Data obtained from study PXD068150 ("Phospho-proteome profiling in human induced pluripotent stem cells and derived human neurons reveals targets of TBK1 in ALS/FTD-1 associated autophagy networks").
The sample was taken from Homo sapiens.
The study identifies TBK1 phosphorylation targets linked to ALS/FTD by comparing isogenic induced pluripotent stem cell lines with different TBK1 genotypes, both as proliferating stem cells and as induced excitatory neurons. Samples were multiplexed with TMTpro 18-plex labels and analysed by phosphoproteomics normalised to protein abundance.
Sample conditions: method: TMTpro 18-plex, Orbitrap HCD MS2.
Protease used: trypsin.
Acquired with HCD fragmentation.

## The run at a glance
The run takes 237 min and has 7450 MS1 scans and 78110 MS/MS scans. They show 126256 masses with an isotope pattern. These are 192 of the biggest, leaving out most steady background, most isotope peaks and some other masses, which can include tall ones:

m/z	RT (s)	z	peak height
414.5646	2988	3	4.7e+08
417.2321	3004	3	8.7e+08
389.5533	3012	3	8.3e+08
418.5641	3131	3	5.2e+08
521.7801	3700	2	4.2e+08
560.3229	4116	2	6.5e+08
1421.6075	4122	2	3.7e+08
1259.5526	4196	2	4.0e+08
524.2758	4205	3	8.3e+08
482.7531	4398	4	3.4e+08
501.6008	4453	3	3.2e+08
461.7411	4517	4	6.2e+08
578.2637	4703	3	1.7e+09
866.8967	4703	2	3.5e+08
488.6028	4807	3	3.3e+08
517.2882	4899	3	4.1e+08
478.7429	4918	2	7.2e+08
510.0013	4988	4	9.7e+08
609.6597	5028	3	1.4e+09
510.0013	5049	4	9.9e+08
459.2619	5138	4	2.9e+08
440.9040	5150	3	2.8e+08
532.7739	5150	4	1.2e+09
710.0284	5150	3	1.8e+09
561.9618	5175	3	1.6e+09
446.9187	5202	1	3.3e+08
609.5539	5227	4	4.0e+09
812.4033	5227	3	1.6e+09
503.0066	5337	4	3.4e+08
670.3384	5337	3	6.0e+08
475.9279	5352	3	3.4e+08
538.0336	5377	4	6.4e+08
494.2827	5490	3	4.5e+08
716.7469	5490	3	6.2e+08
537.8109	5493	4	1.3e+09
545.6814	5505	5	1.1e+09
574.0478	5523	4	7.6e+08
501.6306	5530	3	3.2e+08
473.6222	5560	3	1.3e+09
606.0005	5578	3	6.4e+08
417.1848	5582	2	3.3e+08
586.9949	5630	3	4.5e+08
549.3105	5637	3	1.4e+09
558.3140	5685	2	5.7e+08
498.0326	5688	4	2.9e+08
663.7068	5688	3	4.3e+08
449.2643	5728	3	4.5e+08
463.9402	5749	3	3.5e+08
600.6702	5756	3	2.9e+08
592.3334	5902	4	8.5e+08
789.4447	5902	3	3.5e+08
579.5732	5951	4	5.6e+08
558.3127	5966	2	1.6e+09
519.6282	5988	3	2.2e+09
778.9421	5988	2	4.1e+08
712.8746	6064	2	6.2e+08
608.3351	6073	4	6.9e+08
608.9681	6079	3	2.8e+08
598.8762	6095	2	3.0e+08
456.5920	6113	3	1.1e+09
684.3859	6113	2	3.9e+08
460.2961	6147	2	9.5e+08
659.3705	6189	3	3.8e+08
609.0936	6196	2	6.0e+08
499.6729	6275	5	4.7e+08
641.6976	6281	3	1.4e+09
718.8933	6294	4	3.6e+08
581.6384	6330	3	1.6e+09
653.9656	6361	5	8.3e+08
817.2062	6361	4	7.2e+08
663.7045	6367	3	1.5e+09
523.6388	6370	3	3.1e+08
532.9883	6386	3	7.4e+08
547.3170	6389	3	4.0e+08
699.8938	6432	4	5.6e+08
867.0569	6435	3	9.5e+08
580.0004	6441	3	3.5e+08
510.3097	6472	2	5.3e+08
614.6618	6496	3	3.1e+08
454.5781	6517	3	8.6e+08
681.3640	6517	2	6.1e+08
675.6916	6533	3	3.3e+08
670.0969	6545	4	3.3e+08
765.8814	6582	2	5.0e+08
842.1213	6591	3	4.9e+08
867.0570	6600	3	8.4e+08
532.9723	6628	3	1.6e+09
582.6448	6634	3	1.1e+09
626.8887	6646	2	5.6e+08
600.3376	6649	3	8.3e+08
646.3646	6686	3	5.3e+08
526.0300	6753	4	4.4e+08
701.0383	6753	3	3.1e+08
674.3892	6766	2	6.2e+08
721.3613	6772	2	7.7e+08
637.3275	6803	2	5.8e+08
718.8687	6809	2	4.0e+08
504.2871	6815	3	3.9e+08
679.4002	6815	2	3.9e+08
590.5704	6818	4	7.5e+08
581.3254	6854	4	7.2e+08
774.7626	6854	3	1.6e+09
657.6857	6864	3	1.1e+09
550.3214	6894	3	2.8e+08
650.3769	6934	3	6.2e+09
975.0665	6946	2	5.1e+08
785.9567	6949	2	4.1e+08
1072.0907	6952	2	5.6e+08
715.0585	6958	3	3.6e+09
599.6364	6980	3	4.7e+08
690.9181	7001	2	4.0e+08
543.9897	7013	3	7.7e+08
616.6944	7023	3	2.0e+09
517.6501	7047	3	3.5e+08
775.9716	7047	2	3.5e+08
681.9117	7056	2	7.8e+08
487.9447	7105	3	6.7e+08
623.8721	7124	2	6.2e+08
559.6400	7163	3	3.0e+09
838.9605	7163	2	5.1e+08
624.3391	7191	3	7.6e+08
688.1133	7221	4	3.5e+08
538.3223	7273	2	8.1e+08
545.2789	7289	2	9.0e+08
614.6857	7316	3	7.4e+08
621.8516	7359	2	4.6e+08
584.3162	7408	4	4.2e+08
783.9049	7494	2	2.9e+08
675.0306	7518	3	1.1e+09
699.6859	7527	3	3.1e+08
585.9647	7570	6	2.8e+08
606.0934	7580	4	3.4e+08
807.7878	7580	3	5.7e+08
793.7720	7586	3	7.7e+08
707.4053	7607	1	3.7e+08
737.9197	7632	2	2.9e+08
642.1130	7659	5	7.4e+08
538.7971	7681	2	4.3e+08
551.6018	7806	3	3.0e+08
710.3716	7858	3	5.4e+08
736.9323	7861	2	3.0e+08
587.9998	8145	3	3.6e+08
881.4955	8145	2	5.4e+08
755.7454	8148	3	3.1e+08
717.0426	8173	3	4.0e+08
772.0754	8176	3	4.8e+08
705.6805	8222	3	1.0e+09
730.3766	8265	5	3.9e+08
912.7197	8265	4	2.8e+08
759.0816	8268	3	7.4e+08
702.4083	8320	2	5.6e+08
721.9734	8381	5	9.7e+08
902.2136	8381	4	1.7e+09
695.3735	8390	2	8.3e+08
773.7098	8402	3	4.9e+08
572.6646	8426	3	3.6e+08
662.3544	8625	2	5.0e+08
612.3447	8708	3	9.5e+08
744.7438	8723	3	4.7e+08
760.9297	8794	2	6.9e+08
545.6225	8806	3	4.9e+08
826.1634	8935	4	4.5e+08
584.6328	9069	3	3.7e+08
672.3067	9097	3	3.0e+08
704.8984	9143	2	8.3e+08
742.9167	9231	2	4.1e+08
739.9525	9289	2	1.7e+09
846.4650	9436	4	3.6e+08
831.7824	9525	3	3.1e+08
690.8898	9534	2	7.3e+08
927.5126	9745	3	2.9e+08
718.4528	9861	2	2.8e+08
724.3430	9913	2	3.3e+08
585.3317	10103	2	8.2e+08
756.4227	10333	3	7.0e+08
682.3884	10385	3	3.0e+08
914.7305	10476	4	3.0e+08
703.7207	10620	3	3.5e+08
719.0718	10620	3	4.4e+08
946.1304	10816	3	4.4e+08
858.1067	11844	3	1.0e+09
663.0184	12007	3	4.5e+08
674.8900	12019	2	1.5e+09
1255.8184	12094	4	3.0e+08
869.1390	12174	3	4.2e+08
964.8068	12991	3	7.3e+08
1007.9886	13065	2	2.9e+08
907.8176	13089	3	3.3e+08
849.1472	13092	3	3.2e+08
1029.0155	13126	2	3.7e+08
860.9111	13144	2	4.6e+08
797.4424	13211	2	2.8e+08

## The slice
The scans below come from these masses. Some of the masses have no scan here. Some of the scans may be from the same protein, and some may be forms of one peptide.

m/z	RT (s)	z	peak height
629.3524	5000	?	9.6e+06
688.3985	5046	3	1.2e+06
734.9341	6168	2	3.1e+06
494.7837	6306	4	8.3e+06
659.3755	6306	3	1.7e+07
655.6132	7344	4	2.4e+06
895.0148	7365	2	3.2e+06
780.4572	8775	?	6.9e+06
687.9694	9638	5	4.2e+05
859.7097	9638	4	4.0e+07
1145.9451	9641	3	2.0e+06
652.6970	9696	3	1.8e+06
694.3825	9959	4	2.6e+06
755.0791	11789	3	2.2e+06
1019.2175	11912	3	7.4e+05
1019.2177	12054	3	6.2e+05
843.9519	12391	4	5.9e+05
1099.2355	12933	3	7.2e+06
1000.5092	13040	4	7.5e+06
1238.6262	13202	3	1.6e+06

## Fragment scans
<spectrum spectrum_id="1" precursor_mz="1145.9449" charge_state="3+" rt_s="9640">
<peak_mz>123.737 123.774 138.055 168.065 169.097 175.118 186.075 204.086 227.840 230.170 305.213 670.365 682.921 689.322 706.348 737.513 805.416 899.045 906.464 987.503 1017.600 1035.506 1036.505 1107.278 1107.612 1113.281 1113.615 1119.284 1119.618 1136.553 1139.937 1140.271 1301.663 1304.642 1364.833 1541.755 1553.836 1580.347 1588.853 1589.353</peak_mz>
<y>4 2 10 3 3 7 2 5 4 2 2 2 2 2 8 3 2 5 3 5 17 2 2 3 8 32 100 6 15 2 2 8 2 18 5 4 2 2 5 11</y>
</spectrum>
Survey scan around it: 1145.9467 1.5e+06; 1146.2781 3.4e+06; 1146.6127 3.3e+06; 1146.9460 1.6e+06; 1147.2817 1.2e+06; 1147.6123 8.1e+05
Peak annotations: 169.097 int(PA), 175.118 y1, 305.213 tag ion, 682.921 b7^2, 689.322 y6-NH3, 706.348 y6, 737.513 b1, 805.416 y7, 899.045 b10^2, 906.464 y8, 987.503 y18-H3PO4^2, 1017.600 b13-H3PO4^2, 1035.506 y9, 1036.505 y9 isotope, 1113.281 precursor-H3PO4^3, 1113.615 precursor-H3PO4^3 isotope, 1136.553 y10, 1139.937 precursor-H2O^3, 1140.271 precursor-NH3^3, 1304.642 y12, 1364.833 b7, 1541.755 y15-H3PO4
Interpretation: [TMTpro]-K[TMTpro]VNVTVDYIRPAS[Phospho]PATETVPAFSER (0.90)
From: Staphylococcal nuclease domain-containing protein 1 (SND1, Q7KZF4)

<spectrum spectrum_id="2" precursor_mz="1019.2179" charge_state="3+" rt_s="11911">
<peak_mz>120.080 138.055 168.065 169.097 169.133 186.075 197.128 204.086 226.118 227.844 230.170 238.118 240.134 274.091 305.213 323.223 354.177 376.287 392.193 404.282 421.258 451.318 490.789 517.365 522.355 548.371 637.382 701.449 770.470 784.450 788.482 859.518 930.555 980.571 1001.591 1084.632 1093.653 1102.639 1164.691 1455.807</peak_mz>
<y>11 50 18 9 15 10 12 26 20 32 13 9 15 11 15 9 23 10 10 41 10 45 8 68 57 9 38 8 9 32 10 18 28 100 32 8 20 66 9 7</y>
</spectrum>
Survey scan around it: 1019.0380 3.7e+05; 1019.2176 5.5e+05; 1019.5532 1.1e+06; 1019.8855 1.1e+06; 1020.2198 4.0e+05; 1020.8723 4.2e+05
Peak annotations: 120.080 imm. F, 169.097 int(PA), 169.133 int(PV-CO), 197.128 int(PV), 226.118 int(PQ), 240.134 int(PAA), 305.213 tag ion, 354.177 int(PQQ), 376.287 a1, 404.282 b1, 451.318 y1, 490.789 y6^2, 517.365 b2, 522.355 y2, 637.382 y3, 701.449 b4, 770.470 b5-H2O, 784.450 y4, 788.482 b5, 859.518 b6, 930.555 b7, 980.571 y6, 1001.591 b8, 1084.632 b9-H2O, 1093.653 y7, 1102.639 b9, 1164.691 y8, 1455.807 b12
Interpretation: [TMTpro]-VLPSSAAATPQQT[Phospho]SPAALPVFN[Deamidated]AK[TMTpro] (0.90)
From: Enhancer of polycomb homolog 1 (EPC1, Q9H2F5)

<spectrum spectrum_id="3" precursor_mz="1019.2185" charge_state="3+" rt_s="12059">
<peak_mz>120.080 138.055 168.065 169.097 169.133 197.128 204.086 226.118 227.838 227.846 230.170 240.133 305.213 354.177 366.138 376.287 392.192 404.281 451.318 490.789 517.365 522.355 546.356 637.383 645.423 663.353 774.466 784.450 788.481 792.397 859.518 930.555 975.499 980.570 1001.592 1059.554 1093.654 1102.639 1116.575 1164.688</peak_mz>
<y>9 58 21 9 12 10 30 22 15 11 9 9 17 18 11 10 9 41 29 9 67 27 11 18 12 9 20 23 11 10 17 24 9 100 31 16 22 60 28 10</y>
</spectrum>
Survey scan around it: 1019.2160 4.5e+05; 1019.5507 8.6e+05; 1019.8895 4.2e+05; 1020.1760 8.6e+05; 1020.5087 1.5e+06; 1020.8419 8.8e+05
The same precursor as scan 2, but 2 min later. Recurring here: scan 2's y1, y2, y3, y4, y6, y6^2, y7 and y8.
Peak annotations: 120.080 imm. F, 169.097 int(PA), 169.133 int(PV-CO), 197.128 int(PV), 226.118 int(PQ), 240.133 int(PAA), 305.213 tag ion, 354.177 int(PQQ), 376.287 a1, 404.281 b1, 451.318 y1, 490.789 y6^2, 517.365 b2, 522.355 y2, 637.383 y3, 784.450 y4, 788.481 b5, 792.397 y12-NH3^2, 859.518 b6, 930.555 b7, 980.570 y6, 1001.592 b8, 1093.654 y7, 1102.639 b9, 1164.688 y8
Interpretation: [TMTpro]-VLPSSAAATPQQT[Phospho]SPAALPVFN[Deamidated]AK[TMTpro] (0.90)
From: Enhancer of polycomb homolog 1 (EPC1, Q9H2F5)

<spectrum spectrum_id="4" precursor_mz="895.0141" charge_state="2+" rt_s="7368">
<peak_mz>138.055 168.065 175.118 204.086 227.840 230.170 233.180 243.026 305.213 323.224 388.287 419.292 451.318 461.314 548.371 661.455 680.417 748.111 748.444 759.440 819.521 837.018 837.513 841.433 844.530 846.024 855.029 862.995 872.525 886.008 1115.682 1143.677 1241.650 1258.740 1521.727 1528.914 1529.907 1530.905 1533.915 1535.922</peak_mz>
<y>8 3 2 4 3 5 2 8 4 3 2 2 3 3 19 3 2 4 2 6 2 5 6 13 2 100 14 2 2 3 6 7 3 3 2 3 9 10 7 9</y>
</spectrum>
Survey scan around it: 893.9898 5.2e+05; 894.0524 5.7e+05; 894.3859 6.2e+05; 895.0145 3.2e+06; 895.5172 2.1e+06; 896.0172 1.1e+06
Peak annotations: 305.213 tag ion, 451.318 y1, 461.314 b1, 548.371 y2, 661.455 y3, 759.440 b4-H3PO4, 819.521 y5, 846.024 precursor-H3PO4^2, 872.525 b5-H3PO4, 886.008 precursor-H2O^2, 1143.677 b8-H3PO4, 1241.650 b8
Interpretation: [TMTpro]-RTQS[Phospho]LSALPK[TMTpro] (0.70); or [TMTpro]-RT[Phospho]QSLSALPK[TMTpro] (0.30)
From: Protein capicua homolog (CIC, Q96RK0)

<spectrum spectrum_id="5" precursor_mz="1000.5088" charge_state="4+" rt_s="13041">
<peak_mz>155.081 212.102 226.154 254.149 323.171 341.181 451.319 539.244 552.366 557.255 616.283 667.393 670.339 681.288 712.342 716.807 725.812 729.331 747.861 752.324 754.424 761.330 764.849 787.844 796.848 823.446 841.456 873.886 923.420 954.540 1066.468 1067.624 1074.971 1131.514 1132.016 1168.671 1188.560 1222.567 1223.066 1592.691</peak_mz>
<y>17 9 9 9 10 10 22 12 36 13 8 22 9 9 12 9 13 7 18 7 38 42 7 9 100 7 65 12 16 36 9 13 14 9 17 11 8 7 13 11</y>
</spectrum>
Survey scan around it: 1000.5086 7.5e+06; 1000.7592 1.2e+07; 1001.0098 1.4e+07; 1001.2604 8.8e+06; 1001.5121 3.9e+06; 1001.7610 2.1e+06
Peak annotations: 155.081 int(PG), 254.149 int(PGV), 341.181 int(PGVS), 451.319 y1, 552.366 y2, 557.255 int(PGVSSE), 667.393 y3, 681.288 b9-H2O^2, 712.342 b11-H3PO4^2, 716.807 b10-H2O^2, 725.812 b10^2, 747.861 b12-H3PO4^2, 752.324 b11-H2O^2, 754.424 y4, 761.330 b11^2, 787.844 b12-H2O^2, 796.848 b12^2, 823.446 y5-H2O, 841.456 y5, 873.886 b14^2, 923.420 b15^2, 954.540 y6, 1066.468 b18-NH3^2, 1067.624 y7, 1074.971 b18^2, 1131.514 b19^2, 1132.016 b19^2 isotope, 1168.671 y8, 1222.567 b21-H2O^2, 1223.066 b21-NH3^2, 1592.691 b12
Interpretation: [TMTpro]-ERSM[Oxidation]S[Phospho]ETGTAAAPGVSSELLSVAAQTLLSSDTK[TMTpro] (0.35); or [TMTpro]-ERS[Phospho]M[Oxidation]SETGTAAAPGVSSELLSVAAQTLLSSDTK[TMTpro] (0.20); or [TMTpro]-ERSM[Oxidation]SET[Phospho]GTAAAPGVSSELLSVAAQTLLSSDTK[TMTpro] (0.20); or [TMTpro]-ERSM[Oxidation]SETGT[Phospho]AAAPGVSSELLSVAAQTLLSSDTK[TMTpro] (0.15)
From: Protein capicua homolog (CIC, Q96RK0)

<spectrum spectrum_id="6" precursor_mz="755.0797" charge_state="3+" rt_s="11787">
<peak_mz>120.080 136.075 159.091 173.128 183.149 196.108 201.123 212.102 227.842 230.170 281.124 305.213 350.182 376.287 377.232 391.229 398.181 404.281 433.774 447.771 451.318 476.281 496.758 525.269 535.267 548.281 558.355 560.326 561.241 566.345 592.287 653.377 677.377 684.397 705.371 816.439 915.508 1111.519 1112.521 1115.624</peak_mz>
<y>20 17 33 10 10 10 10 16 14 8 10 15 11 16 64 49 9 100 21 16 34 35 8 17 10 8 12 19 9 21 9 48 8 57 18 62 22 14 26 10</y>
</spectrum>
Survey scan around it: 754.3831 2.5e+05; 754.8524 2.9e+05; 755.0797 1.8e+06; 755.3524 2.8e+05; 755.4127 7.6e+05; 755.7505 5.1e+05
Peak annotations: 136.075 imm. Y, 173.128 int(SL-CO), 201.123 int(SL), 212.102 int(PGG), 305.213 tag ion, 376.287 a1, 404.281 b1, 451.318 y1, 558.355 b3, 566.345 y2, 653.377 y3, 684.397 b5-H3PO4, 816.439 y4, 915.508 y5, 1115.624 y7
Interpretation: [TMTpro]-VPGGS[Phospho]PLGVSLVYSDK[TMTpro] (0.99)
From: Protein capicua homolog (CIC, Q96RK0)

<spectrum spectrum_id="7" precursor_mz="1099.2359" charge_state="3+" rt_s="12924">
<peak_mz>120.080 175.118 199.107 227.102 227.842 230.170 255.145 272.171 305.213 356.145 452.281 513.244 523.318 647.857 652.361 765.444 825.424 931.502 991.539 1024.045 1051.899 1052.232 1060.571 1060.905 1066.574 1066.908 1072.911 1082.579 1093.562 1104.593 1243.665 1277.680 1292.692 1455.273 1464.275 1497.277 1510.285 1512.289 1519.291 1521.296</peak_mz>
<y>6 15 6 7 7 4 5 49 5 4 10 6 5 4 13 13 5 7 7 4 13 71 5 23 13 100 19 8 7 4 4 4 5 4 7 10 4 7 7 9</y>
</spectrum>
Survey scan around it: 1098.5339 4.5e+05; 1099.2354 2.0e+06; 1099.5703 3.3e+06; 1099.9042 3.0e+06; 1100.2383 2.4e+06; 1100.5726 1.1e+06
Peak annotations: 120.080 imm. F, 175.118 y1, 255.145 y2-NH3, 272.171 y2, 305.213 tag ion, 356.145 int(PEE), 452.281 b1, 523.318 b2, 647.857 b8^2, 652.361 b3, 765.444 b4, 825.424 b11^2, 931.502 b13^2, 991.539 b6, 1066.574 precursor-H3PO4^3, 1093.562 precursor-NH3^3, 1277.680 b8-NH3, 1512.289 b25-H3PO4^2
Interpretation: [TMTpro]-FAELPEFRPEEVLPSPTLQSLATS[Phospho]PR (0.70); or [TMTpro]-FAELPEFRPEEVLPSPTLQS[Phospho]LATSPR (0.05)
From: Protein capicua homolog (CIC, Q96RK0), if the peptide is right

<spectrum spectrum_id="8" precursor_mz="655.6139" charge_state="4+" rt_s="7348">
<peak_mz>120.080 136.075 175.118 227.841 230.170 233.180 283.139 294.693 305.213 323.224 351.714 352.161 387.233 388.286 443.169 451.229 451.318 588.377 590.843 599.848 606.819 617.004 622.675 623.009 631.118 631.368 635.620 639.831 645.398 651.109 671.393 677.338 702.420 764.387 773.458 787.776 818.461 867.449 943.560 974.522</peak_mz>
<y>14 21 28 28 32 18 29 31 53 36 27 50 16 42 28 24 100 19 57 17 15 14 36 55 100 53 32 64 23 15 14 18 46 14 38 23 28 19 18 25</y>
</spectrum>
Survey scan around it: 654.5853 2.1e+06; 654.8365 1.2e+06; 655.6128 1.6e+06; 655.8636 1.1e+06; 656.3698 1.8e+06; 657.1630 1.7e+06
Peak annotations: 294.693 y2^2, 305.213 tag ion, 351.714 y4^2, 387.233 y5^2, 451.318 y1, 588.377 y2, 590.843 b6-H3PO4^2, 631.118 precursor-H3PO4^4, 631.368 precursor-H3PO4^4 isotope, 639.831 b6^2, 645.398 y3, 651.109 precursor-H2O^4, 671.393 y11^2, 677.338 b4-H3PO4, 702.420 y4, 773.458 y5, 818.461 b11-H3PO4^2, 867.449 b11^2, 943.560 y7
Interpretation: [TMTpro]-SS[Phospho]SEAK[TMTpro]PTSLGLAGGHK[TMTpro] (0.35); or [TMTpro]-S[Phospho]SSEAK[TMTpro]PTSLGLAGGHK[TMTpro] (0.30); or [TMTpro]-SSS[Phospho]EAK[TMTpro]PTSLGLAGGHK[TMTpro] (0.30)
From: Protein capicua homolog (CIC, Q96RK0)

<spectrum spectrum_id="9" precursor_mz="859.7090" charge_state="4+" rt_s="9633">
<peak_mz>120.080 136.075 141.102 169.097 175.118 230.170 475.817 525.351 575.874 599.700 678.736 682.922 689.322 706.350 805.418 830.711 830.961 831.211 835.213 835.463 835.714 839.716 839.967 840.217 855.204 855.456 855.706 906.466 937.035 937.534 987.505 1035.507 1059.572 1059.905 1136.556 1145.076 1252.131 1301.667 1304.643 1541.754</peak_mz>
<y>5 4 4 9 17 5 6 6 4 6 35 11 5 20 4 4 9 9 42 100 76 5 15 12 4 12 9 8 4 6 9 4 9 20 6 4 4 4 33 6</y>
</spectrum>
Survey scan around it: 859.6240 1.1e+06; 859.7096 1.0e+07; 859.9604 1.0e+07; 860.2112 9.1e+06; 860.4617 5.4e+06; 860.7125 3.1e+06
The same neutral mass as scan 1, at another charge and at about the same time. The peaks in common include scan 1's b7^2, y1, y6, y7, y8, y9, y10 and y12.
Peak annotations: 120.080 imm. F, 136.075 imm. Y, 175.118 y1, 475.817 b3^2, 525.351 b4^2, 575.874 b5^2, 599.700 b10^3, 682.922 b7^2, 689.322 y6-NH3, 706.350 y6, 805.418 y7, 835.213 precursor-H3PO4^4, 835.463 precursor-H3PO4^4 isotope, 835.714 precursor-H3PO4^4 2nd isotope, 855.204 precursor-H2O^4, 855.456 precursor-NH3^4, 855.706 precursor-NH3^4 isotope, 906.466 y8, 987.505 y18-H3PO4^2, 1035.507 y9, 1136.556 y10, 1145.076 y21-H3PO4^2, 1304.643 y12, 1541.754 y15-H3PO4
Interpretation: [TMTpro]-K[TMTpro]VNVTVDYIRPAS[Phospho]PATETVPAFSER (0.99)
From: Staphylococcal nuclease domain-containing protein 1 (SND1, Q7KZF4)

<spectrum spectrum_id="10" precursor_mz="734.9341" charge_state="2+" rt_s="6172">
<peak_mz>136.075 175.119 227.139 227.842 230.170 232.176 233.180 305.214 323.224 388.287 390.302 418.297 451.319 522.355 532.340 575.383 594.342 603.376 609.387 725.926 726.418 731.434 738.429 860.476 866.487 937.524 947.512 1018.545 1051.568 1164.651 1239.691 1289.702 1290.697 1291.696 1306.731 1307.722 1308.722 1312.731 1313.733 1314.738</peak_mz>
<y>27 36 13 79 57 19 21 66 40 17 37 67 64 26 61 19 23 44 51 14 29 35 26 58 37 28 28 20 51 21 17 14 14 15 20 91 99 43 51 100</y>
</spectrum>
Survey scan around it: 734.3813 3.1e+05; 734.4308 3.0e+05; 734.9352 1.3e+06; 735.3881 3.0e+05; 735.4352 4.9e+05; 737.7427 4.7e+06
Peak annotations: 305.214 tag ion, 390.302 a1, 418.297 b1, 451.319 y1, 522.355 y2, 532.340 b2, 575.383 a3, 603.376 b3, 609.387 y3, 725.926 precursor-H2O^2, 726.418 precursor-NH3^2, 731.434 b4, 738.429 y4, 860.476 b5, 866.487 y5, 937.524 y6, 947.512 b6, 1018.545 b7, 1051.568 y7
Interpretation: [TMTpro]-LNAQESAK[TMTpro] (0.99)
From: Staphylococcal nuclease domain-containing protein 1 (SND1, Q7KZF4)

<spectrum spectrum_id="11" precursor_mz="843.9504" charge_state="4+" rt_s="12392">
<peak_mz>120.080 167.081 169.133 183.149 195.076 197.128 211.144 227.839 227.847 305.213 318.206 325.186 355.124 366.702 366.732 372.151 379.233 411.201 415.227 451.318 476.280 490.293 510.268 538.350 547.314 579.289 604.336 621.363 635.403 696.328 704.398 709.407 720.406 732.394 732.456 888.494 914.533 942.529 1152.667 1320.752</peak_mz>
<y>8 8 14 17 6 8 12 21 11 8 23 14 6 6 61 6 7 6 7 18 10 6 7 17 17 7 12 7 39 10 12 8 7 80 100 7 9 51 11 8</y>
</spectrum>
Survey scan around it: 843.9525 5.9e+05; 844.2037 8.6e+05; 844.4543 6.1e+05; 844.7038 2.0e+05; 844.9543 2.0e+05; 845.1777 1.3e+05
Peak annotations: 120.080 imm. F, 169.133 int(VP-CO), 183.149 int(PL-CO), 197.128 int(VP), 211.144 int(PL), 305.213 tag ion, 318.206 y3^2, 325.186 int(PVQ), 366.732 y4^2, 372.151 int(QN[Deamidated]GA), 451.318 y1, 476.280 b3, 538.350 y2, 547.314 b4, 604.336 b5, 635.403 y3, 704.398 a6, 732.394 b6, 732.456 y4, 914.533 a8, 942.529 b8, 1152.667 b10, 1320.752 b12-H2O
Interpretation: [TMTpro]-GGGAGQPLPLVSPPFS[Phospho]VPVQN[Deamidated]GAQPPSK[TMTpro] (0.65); or [TMTpro]-GGGAGQPLPLVS[Phospho]PPFSVPVQNGAQPPSK[TMTpro] isolated at M+1 (0.15)
From: Protein capicua homolog (CIC, Q96RK0), if the peptide is right

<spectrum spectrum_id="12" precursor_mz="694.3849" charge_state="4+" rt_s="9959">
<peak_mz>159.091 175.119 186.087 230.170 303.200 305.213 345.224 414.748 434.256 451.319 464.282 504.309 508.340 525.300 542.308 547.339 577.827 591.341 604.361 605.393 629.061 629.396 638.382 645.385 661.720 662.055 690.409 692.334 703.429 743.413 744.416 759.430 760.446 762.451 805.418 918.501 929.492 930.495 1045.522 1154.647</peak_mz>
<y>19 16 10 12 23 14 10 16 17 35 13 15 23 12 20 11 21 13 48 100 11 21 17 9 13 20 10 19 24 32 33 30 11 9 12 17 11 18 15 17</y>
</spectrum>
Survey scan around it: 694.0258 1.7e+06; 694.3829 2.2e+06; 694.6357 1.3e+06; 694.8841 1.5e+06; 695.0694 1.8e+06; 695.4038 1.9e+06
Peak annotations: 303.200 y3^2, 305.213 tag ion, 451.319 y1, 504.309 b2, 508.340 y2, 591.341 b3, 605.393 y3, 690.409 b4, 759.430 b5-H3PO4, 1154.647 b9-H3PO4
Interpretation: [TMTpro]-AQSVS[Phospho]PVQAPPPGGSAQLLPGK[TMTpro] (0.90)
From: Protein capicua homolog (CIC, Q96RK0)

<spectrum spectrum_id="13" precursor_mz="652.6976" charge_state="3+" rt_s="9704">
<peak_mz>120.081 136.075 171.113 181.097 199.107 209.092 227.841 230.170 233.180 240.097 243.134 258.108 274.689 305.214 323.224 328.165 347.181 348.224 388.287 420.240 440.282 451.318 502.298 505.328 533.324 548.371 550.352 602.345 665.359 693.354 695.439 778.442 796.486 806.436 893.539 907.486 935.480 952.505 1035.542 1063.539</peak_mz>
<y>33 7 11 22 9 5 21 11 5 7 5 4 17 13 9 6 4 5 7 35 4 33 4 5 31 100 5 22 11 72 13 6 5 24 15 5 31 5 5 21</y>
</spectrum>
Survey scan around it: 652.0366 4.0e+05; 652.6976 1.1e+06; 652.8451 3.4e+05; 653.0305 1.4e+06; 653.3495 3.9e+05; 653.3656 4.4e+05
Peak annotations: 120.081 imm. F, 171.113 int(PT-CO), 181.097 int(PT-H2O), 199.107 int(PT), 240.097 int(EQ-H2O), 243.134 int(IE), 258.108 int(EQ), 274.689 y2^2, 305.214 tag ion, 348.224 y3^2, 420.240 b1, 451.318 y1, 502.298 y6-H2O^2, 505.328 a2, 533.324 b2, 548.371 y2, 665.359 a3, 693.354 b3, 695.439 y3, 778.442 a4, 796.486 y4, 806.436 b4, 893.539 y5, 907.486 a5, 935.480 b5, 1035.542 a6, 1063.539 b6
Interpretation: [TMTpro]-DIC[Carbamidomethyl]IEQPTFPK[TMTpro] (0.99)
From: Nipped-B-like protein (NIPBL, Q6KC79)

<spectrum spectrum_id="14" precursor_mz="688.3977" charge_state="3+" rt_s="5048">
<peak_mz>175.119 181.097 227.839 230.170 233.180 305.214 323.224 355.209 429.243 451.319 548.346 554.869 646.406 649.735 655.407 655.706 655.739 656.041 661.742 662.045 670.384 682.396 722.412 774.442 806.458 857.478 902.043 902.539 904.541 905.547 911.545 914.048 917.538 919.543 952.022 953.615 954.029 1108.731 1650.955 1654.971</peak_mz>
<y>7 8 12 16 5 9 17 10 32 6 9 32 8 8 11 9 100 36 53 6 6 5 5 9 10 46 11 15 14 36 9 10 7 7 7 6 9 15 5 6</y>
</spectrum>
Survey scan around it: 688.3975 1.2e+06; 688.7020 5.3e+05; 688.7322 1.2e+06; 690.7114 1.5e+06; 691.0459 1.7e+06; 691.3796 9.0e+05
Peak annotations: 305.214 tag ion, 429.243 b5-H3PO4^2, 451.319 y1, 548.346 b2, 554.869 y4^2, 655.739 precursor-H3PO4^3, 682.396 precursor-H2O^3, 774.442 b4, 857.478 b5-H3PO4, 1108.731 y4
Interpretation: [TMTpro]-SRPET[Phospho]PK[TMTpro]QK[TMTpro] (0.98)
From: Nipped-B-like protein (NIPBL, Q6KC79)

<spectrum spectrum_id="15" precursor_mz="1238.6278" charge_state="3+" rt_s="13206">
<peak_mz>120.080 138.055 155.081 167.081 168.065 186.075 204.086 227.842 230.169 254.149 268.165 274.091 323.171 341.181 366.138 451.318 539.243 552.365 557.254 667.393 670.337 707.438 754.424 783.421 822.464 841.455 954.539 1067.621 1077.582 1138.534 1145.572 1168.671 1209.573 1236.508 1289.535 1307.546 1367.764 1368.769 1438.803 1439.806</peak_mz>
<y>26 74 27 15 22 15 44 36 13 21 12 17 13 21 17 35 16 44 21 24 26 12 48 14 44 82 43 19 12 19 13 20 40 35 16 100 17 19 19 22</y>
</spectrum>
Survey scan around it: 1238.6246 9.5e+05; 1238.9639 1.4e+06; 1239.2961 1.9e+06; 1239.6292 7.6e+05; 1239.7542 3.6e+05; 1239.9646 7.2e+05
Peak annotations: 155.081 int(PG), 254.149 int(PGV), 341.181 int(PGVS), 451.318 y1, 552.365 y2, 557.254 int(PGVSSE), 667.393 y3, 754.424 y4, 841.455 y5, 954.539 y6, 1067.621 y7, 1077.582 y18^2, 1138.534 b9-H3PO4, 1168.671 y8, 1209.573 b10-H3PO4, 1236.508 b9, 1289.535 b10-H2O, 1307.546 b10, 1367.764 y10, 1368.769 y10 isotope, 1438.803 y11, 1439.806 y11 isotope
Interpretation: [TMTpro]-SM[Oxidation]S[Phospho]ETGTAAAPGVSSELLSVAAQTLLSSDTK[TMTpro] (0.25); or [TMTpro]-S[Phospho]M[Oxidation]SETGTAAAPGVSSELLSVAAQTLLSSDTK[TMTpro] (0.20); or [TMTpro]-SM[Oxidation]SETGT[Phospho]AAAPGVSSELLSVAAQTLLSSDTK[TMTpro] (0.20); or [TMTpro]-SM[Oxidation]SET[Phospho]GTAAAPGVSSELLSVAAQTLLSSDTK[TMTpro] (0.20)
From: Protein capicua homolog (CIC, Q96RK0)

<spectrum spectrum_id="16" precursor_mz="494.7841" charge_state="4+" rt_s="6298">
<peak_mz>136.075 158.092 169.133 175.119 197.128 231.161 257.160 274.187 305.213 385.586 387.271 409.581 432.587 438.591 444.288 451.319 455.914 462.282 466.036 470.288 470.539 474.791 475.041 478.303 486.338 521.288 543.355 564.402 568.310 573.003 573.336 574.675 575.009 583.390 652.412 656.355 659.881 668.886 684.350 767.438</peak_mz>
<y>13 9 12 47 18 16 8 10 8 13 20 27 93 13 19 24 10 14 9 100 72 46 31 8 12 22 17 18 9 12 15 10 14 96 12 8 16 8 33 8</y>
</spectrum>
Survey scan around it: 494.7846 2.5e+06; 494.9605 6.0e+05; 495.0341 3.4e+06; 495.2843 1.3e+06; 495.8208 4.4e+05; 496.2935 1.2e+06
Peak annotations: 158.092 y1-NH3, 169.133 int(VP-CO), 175.119 y1, 197.128 int(VP), 231.161 b1^2, 257.160 y2-NH3, 274.187 y2, 305.213 tag ion, 387.271 y3, 409.581 b8^3, 470.288 precursor-H3PO4^4, 470.539 precursor-H3PO4^4 isotope, 478.303 b6^2, 486.338 y4, 543.355 b2-NH3, 568.310 b12^3, 583.390 y5, 652.412 y6-H3PO4, 659.881 y12-H3PO4^2, 767.438 y7-H3PO4
Interpretation: [TMTpro]-RVPAVQRDS[Phospho]PVIVR (0.99)
From: Protein capicua homolog (CIC, Q96RK0)

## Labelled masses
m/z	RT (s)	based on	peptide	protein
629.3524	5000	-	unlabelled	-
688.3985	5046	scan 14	[TMTpro]-SRPET[Phospho]PK[TMTpro]QK[TMTpro]	NIPBL
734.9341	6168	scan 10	[TMTpro]-LNAQESAK[TMTpro]	SND1
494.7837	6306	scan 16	[TMTpro]-RVPAVQRDS[Phospho]PVIVR	CIC
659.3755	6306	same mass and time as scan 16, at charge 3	[TMTpro]-RVPAVQRDS[Phospho]PVIVR	CIC
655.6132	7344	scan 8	[TMTpro]-SS[Phospho]SEAK[TMTpro]PTSLGLAGGHK[TMTpro] (site uncertain)	CIC
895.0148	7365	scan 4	[TMTpro]-RTQS[Phospho]LSALPK[TMTpro] (site uncertain)	CIC
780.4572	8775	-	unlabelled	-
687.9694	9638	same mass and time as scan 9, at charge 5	[TMTpro]-K[TMTpro]VNVTVDYIRPAS[Phospho]PATETVPAFSER	SND1
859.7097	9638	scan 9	[TMTpro]-K[TMTpro]VNVTVDYIRPAS[Phospho]PATETVPAFSER	SND1
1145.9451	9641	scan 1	[TMTpro]-K[TMTpro]VNVTVDYIRPAS[Phospho]PATETVPAFSER	SND1
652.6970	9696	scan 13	[TMTpro]-DIC[Carbamidomethyl]IEQPTFPK[TMTpro]	NIPBL
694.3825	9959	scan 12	[TMTpro]-AQSVS[Phospho]PVQAPPPGGSAQLLPGK[TMTpro]	CIC
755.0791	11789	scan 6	[TMTpro]-VPGGS[Phospho]PLGVSLVYSDK[TMTpro]	CIC
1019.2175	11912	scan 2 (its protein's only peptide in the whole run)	[TMTpro]-VLPSSAAATPQQT[Phospho]SPAALPVFN[Deamidated]AK[TMTpro]	EPC1 (rests on one peptide)
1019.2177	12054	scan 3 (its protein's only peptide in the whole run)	[TMTpro]-VLPSSAAATPQQT[Phospho]SPAALPVFN[Deamidated]AK[TMTpro]	EPC1 (rests on one peptide)
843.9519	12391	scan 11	[TMTpro]-GGGAGQPLPLVSPPFS[Phospho]VPVQN[Deamidated]GAQPPSK[TMTpro] (uncertain)	CIC, if the peptide is right
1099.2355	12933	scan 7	[TMTpro]-FAELPEFRPEEVLPSPTLQSLATS[Phospho]PR (uncertain)	CIC, if the peptide is right
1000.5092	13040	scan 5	[TMTpro]-ERSM[Oxidation]S[Phospho]ETGTAAAPGVSSELLSVAAQTLLSSDTK[TMTpro] (site uncertain)	CIC
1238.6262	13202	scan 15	[TMTpro]-SM[Oxidation]S[Phospho]ETGTAAAPGVSSELLSVAAQTLLSSDTK[TMTpro] (site uncertain)	CIC

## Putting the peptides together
- Scans 1, 9 and 10: 2 peptides of Staphylococcal nuclease domain-containing protein 1 (SND1, Q7KZF4). These scans cover residues 414-438 and 879-886 of its 910 residues.
- Scans 4, 5, 6, 8, 12, 15 and 16: 7 peptides of Protein capicua homolog (CIC, Q96RK0). These scans cover residues 801-814, 1079-1088, 1186-1202, 1206-1238, 1626-1641 and 1809-1830 of its 2517 residues. Scans 7 and 11 may belong here too.
- Scans 13 and 14: 2 peptides of Nipped-B-like protein (NIPBL, Q6KC79). These scans cover residues 698-706 and 1874-1884 of its 2804 residues.